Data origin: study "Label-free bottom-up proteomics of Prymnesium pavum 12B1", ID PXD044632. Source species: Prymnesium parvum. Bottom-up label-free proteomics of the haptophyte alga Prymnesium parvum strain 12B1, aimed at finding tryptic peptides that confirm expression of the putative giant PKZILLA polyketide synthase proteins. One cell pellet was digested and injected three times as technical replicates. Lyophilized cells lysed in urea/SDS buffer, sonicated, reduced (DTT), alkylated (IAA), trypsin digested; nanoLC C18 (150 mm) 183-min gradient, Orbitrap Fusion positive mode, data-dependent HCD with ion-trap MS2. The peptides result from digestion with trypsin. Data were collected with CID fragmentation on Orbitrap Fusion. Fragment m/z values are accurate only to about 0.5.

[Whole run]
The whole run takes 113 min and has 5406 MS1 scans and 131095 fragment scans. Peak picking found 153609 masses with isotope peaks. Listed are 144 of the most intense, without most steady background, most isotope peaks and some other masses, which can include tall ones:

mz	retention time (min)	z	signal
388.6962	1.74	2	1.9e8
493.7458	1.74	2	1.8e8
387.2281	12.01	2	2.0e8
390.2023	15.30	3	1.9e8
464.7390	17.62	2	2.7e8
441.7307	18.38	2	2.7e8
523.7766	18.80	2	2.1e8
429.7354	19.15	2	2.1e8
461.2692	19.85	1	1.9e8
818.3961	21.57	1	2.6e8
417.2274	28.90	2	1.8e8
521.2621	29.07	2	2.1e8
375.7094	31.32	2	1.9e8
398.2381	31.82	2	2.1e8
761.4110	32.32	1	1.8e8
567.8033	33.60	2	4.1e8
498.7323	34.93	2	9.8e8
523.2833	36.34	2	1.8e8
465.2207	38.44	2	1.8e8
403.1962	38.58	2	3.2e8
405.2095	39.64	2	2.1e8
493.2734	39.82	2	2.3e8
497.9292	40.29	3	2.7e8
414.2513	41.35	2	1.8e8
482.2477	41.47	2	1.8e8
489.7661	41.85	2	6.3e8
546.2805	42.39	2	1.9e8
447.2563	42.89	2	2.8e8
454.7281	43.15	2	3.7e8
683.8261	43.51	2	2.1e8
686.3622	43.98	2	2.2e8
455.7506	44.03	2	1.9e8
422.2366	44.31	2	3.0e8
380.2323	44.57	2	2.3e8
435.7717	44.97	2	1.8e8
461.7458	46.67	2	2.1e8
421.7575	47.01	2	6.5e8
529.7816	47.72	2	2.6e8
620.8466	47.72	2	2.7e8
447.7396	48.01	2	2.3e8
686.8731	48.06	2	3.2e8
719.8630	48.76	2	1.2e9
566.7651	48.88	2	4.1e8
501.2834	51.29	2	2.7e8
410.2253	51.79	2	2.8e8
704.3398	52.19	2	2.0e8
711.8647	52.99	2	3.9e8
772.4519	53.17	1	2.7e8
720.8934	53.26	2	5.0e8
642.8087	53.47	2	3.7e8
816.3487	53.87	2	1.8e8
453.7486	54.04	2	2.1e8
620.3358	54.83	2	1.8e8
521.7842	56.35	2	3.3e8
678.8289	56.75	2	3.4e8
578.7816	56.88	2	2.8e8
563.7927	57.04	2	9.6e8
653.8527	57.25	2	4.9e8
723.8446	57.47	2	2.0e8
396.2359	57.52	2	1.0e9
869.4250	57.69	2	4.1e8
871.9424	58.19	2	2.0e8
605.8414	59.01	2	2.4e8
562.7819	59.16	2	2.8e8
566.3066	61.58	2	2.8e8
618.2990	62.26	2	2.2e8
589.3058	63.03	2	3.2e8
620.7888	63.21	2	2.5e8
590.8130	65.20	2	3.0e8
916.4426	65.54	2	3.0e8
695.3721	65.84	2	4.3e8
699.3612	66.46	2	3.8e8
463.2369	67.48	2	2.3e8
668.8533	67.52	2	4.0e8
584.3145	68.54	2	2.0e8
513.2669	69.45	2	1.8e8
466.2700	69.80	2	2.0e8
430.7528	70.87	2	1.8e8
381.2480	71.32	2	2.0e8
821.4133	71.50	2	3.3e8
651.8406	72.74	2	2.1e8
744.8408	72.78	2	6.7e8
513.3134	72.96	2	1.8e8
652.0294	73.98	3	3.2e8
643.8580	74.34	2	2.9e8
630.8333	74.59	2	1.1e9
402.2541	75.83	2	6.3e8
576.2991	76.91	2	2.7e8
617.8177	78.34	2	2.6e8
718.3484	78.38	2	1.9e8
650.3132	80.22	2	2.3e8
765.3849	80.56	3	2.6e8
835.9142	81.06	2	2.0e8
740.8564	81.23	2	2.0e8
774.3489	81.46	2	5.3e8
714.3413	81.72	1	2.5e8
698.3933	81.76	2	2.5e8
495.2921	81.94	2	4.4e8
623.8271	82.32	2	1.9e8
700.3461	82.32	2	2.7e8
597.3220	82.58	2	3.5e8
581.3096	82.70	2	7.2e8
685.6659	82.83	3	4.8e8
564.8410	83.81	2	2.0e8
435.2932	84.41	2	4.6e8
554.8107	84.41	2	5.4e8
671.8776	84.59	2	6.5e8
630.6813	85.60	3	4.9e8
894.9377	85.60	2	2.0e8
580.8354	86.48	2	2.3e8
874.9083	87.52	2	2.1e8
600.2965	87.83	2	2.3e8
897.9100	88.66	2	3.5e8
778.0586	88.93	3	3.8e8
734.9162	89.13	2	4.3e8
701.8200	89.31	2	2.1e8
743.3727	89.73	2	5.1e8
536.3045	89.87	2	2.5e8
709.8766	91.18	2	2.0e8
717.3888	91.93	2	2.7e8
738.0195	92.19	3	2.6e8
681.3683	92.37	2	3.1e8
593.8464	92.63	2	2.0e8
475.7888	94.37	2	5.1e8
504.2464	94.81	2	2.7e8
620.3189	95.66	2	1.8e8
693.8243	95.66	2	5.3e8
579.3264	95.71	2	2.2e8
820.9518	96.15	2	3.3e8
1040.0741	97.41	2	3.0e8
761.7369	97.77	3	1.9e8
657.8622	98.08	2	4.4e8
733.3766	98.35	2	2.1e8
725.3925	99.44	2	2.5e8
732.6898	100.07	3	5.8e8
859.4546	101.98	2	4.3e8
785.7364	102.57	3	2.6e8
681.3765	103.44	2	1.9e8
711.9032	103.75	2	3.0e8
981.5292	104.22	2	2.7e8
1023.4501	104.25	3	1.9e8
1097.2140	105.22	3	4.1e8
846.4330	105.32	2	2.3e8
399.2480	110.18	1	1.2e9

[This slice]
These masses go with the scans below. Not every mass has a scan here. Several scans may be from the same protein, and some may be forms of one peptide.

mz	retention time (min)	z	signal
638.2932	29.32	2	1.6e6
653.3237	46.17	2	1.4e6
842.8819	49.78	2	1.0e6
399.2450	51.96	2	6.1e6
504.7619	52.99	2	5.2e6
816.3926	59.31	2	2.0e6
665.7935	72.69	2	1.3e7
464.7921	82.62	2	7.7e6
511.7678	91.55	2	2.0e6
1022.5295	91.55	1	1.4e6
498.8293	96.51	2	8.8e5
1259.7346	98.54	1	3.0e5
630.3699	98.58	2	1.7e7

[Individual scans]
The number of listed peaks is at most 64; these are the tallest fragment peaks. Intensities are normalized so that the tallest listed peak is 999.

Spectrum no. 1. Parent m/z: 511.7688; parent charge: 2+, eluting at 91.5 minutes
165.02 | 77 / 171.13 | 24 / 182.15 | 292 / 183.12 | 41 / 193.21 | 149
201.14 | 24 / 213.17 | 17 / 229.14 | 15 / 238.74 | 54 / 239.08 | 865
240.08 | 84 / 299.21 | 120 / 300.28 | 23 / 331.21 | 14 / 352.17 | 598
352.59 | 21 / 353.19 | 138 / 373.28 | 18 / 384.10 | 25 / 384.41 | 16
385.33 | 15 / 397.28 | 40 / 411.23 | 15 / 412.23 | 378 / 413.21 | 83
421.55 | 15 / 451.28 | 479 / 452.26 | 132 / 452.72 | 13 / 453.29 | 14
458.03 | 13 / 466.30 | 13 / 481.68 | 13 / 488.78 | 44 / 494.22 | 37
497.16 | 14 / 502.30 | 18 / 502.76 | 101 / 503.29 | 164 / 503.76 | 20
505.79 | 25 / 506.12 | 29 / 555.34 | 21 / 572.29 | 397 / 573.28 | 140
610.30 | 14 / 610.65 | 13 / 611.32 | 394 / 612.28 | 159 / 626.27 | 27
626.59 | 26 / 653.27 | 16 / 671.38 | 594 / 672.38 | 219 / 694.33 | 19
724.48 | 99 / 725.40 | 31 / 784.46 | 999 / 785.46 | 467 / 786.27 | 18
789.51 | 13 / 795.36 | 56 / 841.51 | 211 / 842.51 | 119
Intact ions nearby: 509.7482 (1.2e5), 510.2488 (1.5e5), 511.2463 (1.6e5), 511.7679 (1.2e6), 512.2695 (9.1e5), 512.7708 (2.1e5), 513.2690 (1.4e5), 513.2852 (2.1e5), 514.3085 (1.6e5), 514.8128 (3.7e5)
Peak assignments:
y(1) +Y	182.15
y(2) +G	239.08
y(3) +I	352.17
y(4) +V	451.28
y(5) +C[+57.0215]	611.32
y(6) +L	724.48
b(2) +VA	171.13
b(3) +Q	299.21
b(4) +L	412.23
b(5) +C[+57.0215]	572.29
b(6) +V	671.38
b(7) +I	784.46
b(8) +G	841.51
b(5)-NH3	555.34
precursor-H2O²⁺	502.76
b(4) isotope	413.21
y(4) isotope	452.26
b(5) isotope	573.28
y(5) isotope	612.28
b(6) isotope	672.38
y(6) isotope	725.40
b(7) isotope	785.46
b(8) isotope	842.51
Top candidate: VAQLC[+57.0215]VIGY
Posterior probability: 0.99
From: Uncharacterized protein (AB1Y20_019956, A0AB34JVY0)

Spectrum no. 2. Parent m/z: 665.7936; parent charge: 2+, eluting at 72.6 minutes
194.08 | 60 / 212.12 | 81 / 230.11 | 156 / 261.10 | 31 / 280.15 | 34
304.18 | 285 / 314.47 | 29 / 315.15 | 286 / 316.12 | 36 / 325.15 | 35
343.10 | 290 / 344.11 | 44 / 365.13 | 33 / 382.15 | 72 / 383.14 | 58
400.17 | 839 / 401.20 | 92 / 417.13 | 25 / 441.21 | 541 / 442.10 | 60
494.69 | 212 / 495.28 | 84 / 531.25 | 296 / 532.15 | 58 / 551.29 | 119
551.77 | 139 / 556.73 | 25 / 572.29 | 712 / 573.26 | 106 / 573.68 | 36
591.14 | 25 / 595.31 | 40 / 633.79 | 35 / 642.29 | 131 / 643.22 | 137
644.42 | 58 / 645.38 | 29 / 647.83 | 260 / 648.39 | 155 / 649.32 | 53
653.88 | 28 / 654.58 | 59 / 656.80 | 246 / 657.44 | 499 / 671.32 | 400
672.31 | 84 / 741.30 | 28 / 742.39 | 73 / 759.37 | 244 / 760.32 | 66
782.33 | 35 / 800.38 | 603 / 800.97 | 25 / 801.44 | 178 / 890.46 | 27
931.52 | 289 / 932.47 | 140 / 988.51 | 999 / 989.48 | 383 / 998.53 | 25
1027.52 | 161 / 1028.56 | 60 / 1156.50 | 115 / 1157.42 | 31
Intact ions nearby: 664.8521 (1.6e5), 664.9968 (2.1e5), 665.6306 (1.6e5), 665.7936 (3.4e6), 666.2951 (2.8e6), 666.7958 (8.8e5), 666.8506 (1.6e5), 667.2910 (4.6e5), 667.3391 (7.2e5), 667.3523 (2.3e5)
Peak assignments: none
Top candidate: unidentified

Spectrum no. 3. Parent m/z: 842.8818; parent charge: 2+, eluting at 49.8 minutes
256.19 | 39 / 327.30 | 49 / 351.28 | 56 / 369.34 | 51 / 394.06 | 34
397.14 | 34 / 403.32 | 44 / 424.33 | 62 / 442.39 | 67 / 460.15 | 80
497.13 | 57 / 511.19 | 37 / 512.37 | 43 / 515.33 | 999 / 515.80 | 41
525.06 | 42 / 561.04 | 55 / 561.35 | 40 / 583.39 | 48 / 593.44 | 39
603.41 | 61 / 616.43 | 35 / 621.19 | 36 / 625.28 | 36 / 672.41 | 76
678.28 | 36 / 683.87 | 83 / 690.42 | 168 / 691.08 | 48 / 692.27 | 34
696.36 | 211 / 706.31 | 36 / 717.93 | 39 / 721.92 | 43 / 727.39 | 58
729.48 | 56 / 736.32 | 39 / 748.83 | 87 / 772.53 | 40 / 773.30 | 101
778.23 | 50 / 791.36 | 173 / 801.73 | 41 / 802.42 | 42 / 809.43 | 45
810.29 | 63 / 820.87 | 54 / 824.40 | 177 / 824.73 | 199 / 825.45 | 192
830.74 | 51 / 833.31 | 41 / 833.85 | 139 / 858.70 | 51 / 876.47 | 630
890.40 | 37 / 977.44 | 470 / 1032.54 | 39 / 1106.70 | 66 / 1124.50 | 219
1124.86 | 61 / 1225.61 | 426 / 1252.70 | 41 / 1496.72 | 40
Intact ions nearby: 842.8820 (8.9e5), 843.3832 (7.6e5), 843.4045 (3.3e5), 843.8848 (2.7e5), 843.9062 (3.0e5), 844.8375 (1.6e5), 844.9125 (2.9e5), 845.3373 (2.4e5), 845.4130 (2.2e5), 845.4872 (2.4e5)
Peak assignments: none
Top candidate: no peptide assigned

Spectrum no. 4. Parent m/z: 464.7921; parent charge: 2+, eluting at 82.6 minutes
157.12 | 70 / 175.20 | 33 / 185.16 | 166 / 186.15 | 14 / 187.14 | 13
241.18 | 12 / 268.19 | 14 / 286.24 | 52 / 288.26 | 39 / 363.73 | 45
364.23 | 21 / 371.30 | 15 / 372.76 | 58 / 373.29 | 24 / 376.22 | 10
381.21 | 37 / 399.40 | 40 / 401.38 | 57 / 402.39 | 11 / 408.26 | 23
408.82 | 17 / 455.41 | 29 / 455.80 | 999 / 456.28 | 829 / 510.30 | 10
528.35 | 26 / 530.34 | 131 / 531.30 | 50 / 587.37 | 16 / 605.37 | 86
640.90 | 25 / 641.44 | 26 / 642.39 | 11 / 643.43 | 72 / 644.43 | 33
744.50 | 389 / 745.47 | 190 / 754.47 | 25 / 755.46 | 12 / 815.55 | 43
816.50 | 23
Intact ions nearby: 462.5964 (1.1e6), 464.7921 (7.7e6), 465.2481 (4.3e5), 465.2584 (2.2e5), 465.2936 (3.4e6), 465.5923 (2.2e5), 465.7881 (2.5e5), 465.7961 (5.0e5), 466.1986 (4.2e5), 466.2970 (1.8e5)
Peak assignments:
y(1) +R	175.20
y(2) +L	288.26
y(3) +L	401.38
y(4) +E	530.34
y(5) +L	643.43
y(6) +T	744.50
y(6)²⁺	372.76
y(7) +A	815.55
y(7)²⁺	408.26
b(2) +IA	185.16
b(3) +T	286.24
b(4) +L	399.40
b(5) +E	528.35
b(6) +L	641.44
b(7) +L	754.47
b(3)-H2O	268.19
b(4)-H2O	381.21
b(5)-H2O	510.30
precursor-H2O²⁺	455.80
y(3) isotope	402.39
y(4) isotope	531.30
b(6) isotope	642.39
y(5) isotope	644.43
y(6) isotope	745.47
b(7) isotope	755.46
y(7) isotope	816.50
Top candidate: IATLELLR
Posterior probability: 0.99
From: Uncharacterized protein (AB1Y20_019956, A0AB34JVY0)

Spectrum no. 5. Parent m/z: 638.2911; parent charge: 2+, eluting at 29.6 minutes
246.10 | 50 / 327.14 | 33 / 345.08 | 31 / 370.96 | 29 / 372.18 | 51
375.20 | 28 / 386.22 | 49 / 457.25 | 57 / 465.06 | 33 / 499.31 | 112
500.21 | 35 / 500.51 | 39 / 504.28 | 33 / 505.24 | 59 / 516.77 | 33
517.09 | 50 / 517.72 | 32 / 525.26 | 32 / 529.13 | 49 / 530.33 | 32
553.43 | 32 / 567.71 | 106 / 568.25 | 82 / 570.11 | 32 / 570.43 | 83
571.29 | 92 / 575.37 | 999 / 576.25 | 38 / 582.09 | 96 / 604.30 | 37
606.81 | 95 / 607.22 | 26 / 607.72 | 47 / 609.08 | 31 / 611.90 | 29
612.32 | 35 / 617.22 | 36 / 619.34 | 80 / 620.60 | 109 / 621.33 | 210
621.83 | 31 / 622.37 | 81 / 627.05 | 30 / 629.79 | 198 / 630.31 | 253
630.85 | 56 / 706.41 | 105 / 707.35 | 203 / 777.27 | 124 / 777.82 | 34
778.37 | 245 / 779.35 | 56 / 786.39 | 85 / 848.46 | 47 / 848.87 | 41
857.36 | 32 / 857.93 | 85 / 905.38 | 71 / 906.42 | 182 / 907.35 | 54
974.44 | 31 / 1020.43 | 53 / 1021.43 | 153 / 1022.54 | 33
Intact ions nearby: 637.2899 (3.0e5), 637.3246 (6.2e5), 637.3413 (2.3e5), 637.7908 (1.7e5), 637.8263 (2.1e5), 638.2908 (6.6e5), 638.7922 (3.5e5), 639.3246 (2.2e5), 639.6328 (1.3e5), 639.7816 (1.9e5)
Peak assignments:
y(2) +AR	246.10
y(3) +E	375.20
y(4) +E	504.28
y(5) +D	619.34
y(6) +S	706.41
y(7) +A	777.27
y(8) +A	848.46
y(9) +G	905.38
y(10) +D	1020.43
y(11)²⁺ +I	567.71
b(6)	499.31
b(7) +A	570.43
b(6) isotope	500.21
Top candidate: AAIDGAASDEEAR
Posterior probability: 0.99
From: glutathione synthase (AB1Y20_020911, A0AB34JI61)

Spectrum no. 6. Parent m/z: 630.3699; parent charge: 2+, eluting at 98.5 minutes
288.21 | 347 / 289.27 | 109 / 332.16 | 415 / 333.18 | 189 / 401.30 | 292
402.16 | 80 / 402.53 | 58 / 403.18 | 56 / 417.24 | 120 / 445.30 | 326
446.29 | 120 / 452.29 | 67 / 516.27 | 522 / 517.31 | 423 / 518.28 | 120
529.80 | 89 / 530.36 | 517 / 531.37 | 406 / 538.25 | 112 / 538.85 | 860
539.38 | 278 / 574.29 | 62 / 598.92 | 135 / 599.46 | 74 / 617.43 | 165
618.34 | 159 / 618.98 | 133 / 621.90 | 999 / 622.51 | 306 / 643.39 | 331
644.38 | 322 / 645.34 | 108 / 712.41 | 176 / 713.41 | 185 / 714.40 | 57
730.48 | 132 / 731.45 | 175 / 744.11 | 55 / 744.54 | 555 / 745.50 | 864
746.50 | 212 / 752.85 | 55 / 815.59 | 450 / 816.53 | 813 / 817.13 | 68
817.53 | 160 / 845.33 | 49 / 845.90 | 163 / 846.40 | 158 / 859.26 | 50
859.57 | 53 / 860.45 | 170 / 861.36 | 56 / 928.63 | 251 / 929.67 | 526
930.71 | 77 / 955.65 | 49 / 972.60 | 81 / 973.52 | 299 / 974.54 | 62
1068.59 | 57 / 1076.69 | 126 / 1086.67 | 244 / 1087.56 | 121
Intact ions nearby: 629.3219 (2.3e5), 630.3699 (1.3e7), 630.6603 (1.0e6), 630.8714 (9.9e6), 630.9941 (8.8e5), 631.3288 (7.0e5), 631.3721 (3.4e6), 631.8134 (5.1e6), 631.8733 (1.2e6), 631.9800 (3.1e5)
Against scan 4, this peptide measures about 331.16 Da heavier. Recurring here: that scan's y(2), y(3), y(4), y(5), y(6) and y(7). Moved by the same mass: that scan's b(2) to 516.27 (b(5) here), b(3) to 617.43 (b(6) here), b(4) to 730.48 (b(7) here), b(5) to 859.57 (b(8) here), b(6) to 972.60 (b(9) here).
Peak assignments:
y(2) +LR	288.21
y(3) +L	401.30
y(4) +E	530.36
y(5) +L	643.39
y(6) +T	744.54
y(7) +A	815.59
y(8) +I	928.63
y(9)²⁺ +M[+15.9949]	538.25
b(3) +LAM[+15.9949]	332.16
b(4) +I	445.30
b(5) +A	516.27
b(6) +T	617.43
b(7) +L	730.48
b(8) +E	859.57
b(9) +L	972.60
b(6)-H2O	599.46
b(7)-H2O	712.41
b(10)-NH3	1068.59
a(4)	417.24
y(3) isotope	402.16
b(4) isotope	446.29
Top candidate: LAM[+15.9949]IATLELLR
Posterior probability: 0.99
From: Uncharacterized protein (AB1Y20_019956, A0AB34JVY0)

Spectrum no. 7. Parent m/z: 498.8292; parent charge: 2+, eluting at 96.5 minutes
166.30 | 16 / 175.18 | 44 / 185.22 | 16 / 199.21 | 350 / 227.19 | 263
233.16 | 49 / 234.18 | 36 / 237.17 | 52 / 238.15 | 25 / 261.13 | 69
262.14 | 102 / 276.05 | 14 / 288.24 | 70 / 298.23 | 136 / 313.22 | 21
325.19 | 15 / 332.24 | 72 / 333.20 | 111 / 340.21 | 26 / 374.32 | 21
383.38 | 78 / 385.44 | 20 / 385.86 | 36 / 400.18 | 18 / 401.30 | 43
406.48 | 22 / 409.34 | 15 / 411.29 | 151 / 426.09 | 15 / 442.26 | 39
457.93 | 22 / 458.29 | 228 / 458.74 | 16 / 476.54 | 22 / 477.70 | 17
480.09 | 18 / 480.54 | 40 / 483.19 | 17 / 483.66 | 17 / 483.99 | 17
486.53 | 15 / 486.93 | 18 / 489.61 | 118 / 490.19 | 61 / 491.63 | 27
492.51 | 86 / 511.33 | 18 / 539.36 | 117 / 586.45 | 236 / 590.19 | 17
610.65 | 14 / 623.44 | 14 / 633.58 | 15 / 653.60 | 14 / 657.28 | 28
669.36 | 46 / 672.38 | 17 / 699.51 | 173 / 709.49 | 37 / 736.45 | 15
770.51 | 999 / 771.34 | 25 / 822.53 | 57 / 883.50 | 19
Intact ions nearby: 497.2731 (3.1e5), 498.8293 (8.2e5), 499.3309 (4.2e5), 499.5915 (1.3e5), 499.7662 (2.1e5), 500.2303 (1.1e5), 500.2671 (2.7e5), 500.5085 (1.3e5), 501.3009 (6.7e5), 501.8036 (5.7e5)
Peak assignments:
y(1) +R	175.18
y(2) +L	288.24
y(3) +L	401.30
y(4) +G	458.29
y(5) +Q	586.45
y(6) +L	699.51
y(7) +A	770.51
y(7)²⁺	385.86
y(8)²⁺ +I	442.26
b(2) +LI	227.19
b(3) +A	298.23
b(4) +L	411.29
b(5) +Q	539.36
b(7) +GL	709.49
b(8) +L	822.53
a(2)	199.21
precursor-H2O²⁺	489.61
y(7) isotope	771.34
Top candidate: LIALQGLLR
Posterior probability: 0.99
From: Nucleotide-diphospho-sugar transferase domain-containing protein (AB1Y20_023121, A0AB34JFB2)

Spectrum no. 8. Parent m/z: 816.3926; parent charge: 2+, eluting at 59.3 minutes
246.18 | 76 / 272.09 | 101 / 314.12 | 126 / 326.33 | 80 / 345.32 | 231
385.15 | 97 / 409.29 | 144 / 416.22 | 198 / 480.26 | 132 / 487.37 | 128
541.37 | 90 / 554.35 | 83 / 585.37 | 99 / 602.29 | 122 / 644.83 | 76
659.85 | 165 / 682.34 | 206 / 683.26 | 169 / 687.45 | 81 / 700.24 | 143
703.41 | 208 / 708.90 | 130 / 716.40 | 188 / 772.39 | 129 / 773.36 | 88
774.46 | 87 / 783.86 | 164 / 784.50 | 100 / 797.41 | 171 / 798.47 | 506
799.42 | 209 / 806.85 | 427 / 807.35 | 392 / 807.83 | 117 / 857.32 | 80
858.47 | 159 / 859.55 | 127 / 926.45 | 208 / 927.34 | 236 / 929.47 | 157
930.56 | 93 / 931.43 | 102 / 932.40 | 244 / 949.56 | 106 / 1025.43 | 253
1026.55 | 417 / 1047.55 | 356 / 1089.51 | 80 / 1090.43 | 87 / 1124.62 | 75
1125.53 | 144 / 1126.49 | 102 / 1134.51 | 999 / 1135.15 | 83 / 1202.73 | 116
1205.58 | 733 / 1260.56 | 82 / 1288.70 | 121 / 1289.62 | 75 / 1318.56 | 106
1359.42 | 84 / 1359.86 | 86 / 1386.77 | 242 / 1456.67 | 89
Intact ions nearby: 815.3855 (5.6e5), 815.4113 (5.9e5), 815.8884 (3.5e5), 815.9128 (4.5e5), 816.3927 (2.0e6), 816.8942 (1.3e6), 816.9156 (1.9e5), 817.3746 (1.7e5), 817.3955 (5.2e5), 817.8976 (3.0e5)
Peak assignments:
y(2) +AR	246.18
y(3) +V	345.32
y(4) +A	416.22
y(5) +A	487.37
y(6) +D	602.29
y(7) +T	703.41
y(9) +ND	932.40
y(10) +D	1047.55
y(11) +S	1134.51
y(12) +A	1205.58
y(13) +L	1318.56
y(13)²⁺	659.85
y(14)²⁺ +L	716.40
b(3) +EAL	314.12
b(6) +LAS	585.37
b(7) +D	700.24
b(9) +ND	929.47
b(14)	1386.77
b(4)-H2O	409.29
b(5)-H2O	480.26
b(7)-H2O	682.34
b(8)-NH3	797.41
precursor-H2O²⁺	807.35
b(9) isotope	930.56
Top candidate: EALLASDNDTDAAVAR
Posterior probability: 0.99
From: Rab-GAP TBC domain-containing protein (AB1Y20_022268, A0AB34JGK5)

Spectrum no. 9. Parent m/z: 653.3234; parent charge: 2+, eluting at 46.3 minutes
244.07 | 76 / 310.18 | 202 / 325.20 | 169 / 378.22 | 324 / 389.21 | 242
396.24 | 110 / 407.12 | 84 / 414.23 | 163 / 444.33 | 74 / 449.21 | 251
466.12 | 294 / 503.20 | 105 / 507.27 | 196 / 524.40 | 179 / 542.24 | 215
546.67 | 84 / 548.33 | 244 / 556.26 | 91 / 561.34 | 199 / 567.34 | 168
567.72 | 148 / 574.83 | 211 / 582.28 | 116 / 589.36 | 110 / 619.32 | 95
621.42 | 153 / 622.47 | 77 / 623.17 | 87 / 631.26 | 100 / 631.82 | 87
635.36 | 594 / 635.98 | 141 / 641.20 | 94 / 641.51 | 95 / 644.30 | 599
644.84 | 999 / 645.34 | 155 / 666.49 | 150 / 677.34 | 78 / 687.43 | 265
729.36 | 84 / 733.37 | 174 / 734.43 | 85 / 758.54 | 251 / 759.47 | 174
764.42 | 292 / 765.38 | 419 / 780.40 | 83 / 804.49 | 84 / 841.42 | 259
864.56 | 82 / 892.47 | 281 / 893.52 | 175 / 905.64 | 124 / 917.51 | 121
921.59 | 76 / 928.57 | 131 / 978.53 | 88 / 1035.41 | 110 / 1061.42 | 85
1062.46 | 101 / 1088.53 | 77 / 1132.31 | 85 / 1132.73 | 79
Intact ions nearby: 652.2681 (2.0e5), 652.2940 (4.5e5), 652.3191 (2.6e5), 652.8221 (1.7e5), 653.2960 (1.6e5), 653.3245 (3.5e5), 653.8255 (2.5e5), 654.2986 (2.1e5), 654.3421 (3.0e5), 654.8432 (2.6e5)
Peak assignments:
y(3) +C[+57.0215]AK	378.22
y(4) +A	449.21
y(5) +V	548.33
y(6) +E	677.34
y(7) +S	764.42
y(8) +Q	892.47
b(5)	414.23
b(6) +Q	542.24
b(8) +SE	758.54
b(10) +VA	928.57
b(11) +C[+57.0215]	1088.53
b(5)-H2O	396.24
b(6)-H2O	524.40
precursor-H2O²⁺	644.30
y(8) isotope	893.52
Top candidate: AAASLQSEVAC[+57.0215]AK
Posterior probability: 0.99
From: Dolichol-phosphate mannosyltransferase subunit 3 (AB1Y20_016336, A0AB34ICG6)

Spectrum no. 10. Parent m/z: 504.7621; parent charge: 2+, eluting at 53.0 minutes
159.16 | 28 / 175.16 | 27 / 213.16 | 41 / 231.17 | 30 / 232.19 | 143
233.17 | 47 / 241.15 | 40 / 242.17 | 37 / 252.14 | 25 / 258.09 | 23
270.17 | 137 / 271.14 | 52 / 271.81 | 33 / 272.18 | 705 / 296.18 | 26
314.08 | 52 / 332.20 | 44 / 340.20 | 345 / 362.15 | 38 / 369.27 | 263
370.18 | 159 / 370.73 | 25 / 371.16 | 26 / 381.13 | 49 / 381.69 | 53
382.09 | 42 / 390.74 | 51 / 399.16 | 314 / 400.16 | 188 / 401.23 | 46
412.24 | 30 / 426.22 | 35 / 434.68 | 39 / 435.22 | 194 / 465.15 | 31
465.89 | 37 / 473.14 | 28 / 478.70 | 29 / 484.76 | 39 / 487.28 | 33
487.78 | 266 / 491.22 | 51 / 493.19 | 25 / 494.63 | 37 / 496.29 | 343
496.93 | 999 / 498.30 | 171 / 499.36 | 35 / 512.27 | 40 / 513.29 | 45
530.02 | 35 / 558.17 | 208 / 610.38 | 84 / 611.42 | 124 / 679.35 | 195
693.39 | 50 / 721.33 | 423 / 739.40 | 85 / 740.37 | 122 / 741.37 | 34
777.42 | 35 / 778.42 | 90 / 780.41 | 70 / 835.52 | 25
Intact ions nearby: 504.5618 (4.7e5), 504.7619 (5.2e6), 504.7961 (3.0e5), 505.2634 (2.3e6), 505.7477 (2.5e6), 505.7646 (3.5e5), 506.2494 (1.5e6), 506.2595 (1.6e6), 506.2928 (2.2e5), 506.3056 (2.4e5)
Peak assignments:
y(1) +R	175.16
y(2) +G	232.19
y(3) +H	369.27
y(5) +LQ	610.38
y(6) +E	739.40
b(2) +[+27.9949]-LQ	270.17
b(3) +E	399.16
b(4) +L	512.27
b(6) +QH	777.42
b(2)-H2O	252.14
b(3)-H2O	381.13
Top candidate: [+27.9949]-LQELQHGR
Posterior probability: 0.90
From: Uncharacterized protein (AB1Y20_019956, A0AB34JVY0)

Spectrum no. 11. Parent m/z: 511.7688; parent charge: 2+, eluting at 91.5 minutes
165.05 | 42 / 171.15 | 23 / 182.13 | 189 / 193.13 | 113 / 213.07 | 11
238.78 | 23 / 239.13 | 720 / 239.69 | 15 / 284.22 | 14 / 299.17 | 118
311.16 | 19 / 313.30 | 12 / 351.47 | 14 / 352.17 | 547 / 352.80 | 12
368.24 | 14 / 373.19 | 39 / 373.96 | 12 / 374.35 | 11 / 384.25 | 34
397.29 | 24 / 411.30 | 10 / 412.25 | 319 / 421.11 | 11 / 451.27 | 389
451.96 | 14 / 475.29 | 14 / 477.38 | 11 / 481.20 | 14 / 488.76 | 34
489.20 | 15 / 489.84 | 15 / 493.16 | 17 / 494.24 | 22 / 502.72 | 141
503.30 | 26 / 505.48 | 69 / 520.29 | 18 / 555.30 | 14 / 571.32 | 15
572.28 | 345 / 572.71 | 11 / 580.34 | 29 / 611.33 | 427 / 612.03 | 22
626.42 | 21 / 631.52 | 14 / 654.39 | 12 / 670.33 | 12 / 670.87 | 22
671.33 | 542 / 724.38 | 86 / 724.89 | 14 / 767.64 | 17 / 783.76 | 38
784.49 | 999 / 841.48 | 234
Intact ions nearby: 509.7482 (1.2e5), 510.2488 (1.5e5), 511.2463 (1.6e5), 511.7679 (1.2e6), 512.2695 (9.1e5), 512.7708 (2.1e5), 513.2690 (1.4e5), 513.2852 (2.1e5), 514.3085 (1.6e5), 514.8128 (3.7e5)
The same precursor as scan 1 and at about the same time. Shared peaks include that scan's b(7), b(8), y(1), y(2), y(3), y(4), y(5) and y(6).
Peak assignments:
y(1) +Y	182.13
y(2) +G	239.13
y(3) +I	352.17
y(4) +V	451.27
y(5) +C[+57.0215]	611.33
y(6) +L	724.38
b(2) +VA	171.15
b(3) +Q	299.17
b(4) +L	412.25
b(5) +C[+57.0215]	572.28
b(6) +V	671.33
b(7) +I	784.49
b(8) +G	841.48
y(1)-NH3	165.05
a(4)	384.25
precursor-H2O²⁺	502.72
Top candidate: VAQLC[+57.0215]VIGY
Posterior probability: 0.99
From: Uncharacterized protein (AB1Y20_019956, A0AB34JVY0)

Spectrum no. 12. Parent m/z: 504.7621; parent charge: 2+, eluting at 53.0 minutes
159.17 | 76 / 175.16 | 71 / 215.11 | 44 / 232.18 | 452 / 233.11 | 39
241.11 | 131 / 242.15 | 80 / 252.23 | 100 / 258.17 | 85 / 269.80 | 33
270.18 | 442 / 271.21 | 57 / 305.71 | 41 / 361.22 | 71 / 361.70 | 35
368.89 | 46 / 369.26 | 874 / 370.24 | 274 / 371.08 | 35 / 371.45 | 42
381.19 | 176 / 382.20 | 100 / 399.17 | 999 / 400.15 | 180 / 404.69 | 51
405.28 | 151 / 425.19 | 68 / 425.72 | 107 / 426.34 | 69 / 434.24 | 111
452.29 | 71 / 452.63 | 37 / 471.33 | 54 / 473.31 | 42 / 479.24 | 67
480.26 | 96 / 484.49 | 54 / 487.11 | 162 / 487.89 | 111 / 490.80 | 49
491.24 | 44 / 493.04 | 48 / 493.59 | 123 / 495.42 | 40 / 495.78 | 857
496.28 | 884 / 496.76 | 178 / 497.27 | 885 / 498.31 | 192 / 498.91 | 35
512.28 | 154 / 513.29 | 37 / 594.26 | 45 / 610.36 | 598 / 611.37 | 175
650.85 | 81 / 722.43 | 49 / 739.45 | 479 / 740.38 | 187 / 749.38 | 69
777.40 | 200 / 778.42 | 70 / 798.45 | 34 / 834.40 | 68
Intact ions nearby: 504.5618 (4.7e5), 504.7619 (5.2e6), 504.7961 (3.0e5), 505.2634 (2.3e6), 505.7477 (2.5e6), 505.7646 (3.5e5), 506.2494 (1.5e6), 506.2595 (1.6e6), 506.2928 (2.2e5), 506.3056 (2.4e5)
Same precursor as scan 10 and at about the same time. The peaks in common include that scan's b(3), b(4), b(6), y(1), y(2), y(3), y(5) and y(6).
Peak assignments:
y(1) +R	175.16
y(2) +G	232.18
y(3) +H	369.26
y(4) +Q	497.27
y(5) +L	610.36
y(5)²⁺	305.71
y(6) +E	739.45
y(7)²⁺ +Q	434.24
b(2) +[+27.9949]-LQ	270.18
b(3) +E	399.17
b(4) +L	512.28
b(6) +QH	777.40
b(7) +G	834.40
y(2)-NH3	215.11
y(4)-H2O	479.24
y(4)-NH3	480.26
y(6)-NH3	722.43
b(2)-H2O	252.23
b(3)-H2O	381.19
a(6)	749.38
precursor-H2O²⁺	495.78
b(3) isotope	400.15
y(4) isotope	498.31
b(4) isotope	513.29
y(5) isotope	611.37
y(6) isotope	740.38
b(6) isotope	778.42
Top candidate: [+27.9949]-LQELQHGR
Posterior probability: 0.85
From: Uncharacterized protein (AB1Y20_019956, A0AB34JVY0)

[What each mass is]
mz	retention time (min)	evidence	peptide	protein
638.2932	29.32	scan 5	AAIDGAASDEEAR	glutathione synthase (A0AB34JI61)
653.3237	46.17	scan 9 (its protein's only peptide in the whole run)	AAASLQSEVAC[+57.0215]AK	Dolichol-phosphate mannosyltransferase subunit 3 (A0AB34ICG6) (rests on one peptide)
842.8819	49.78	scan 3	unlabelled	-
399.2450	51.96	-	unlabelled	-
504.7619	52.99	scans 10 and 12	[+27.9949]-LQELQHGR	Uncharacterized protein (A0AB34JVY0)
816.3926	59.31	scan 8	EALLASDNDTDAAVAR	Rab-GAP TBC domain-containing protein (A0AB34JGK5)
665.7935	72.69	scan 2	unlabelled	-
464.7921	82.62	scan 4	IATLELLR	Uncharacterized protein (A0AB34JVY0)
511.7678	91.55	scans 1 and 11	VAQLC[+57.0215]VIGY	Uncharacterized protein (A0AB34JVY0)
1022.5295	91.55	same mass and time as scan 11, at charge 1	VAQLC[+57.0215]VIGY	Uncharacterized protein (A0AB34JVY0)
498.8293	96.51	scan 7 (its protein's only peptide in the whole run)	LIALQGLLR	Nucleotide-diphospho-sugar transferase domain-containing protein (A0AB34JFB2) (rests on one peptide)
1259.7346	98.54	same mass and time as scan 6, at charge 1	LAM[+15.9949]IATLELLR	Uncharacterized protein (A0AB34JVY0)
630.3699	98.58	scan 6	LAM[+15.9949]IATLELLR	Uncharacterized protein (A0AB34JVY0)

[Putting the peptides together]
- Scans 1, 4, 6, 10, 11 and 12: 4 peptides of Uncharacterized protein (AB1Y20_019956, A0AB34JVY0). These scans cover residues 76-84 and 156-174 of its 199 residues.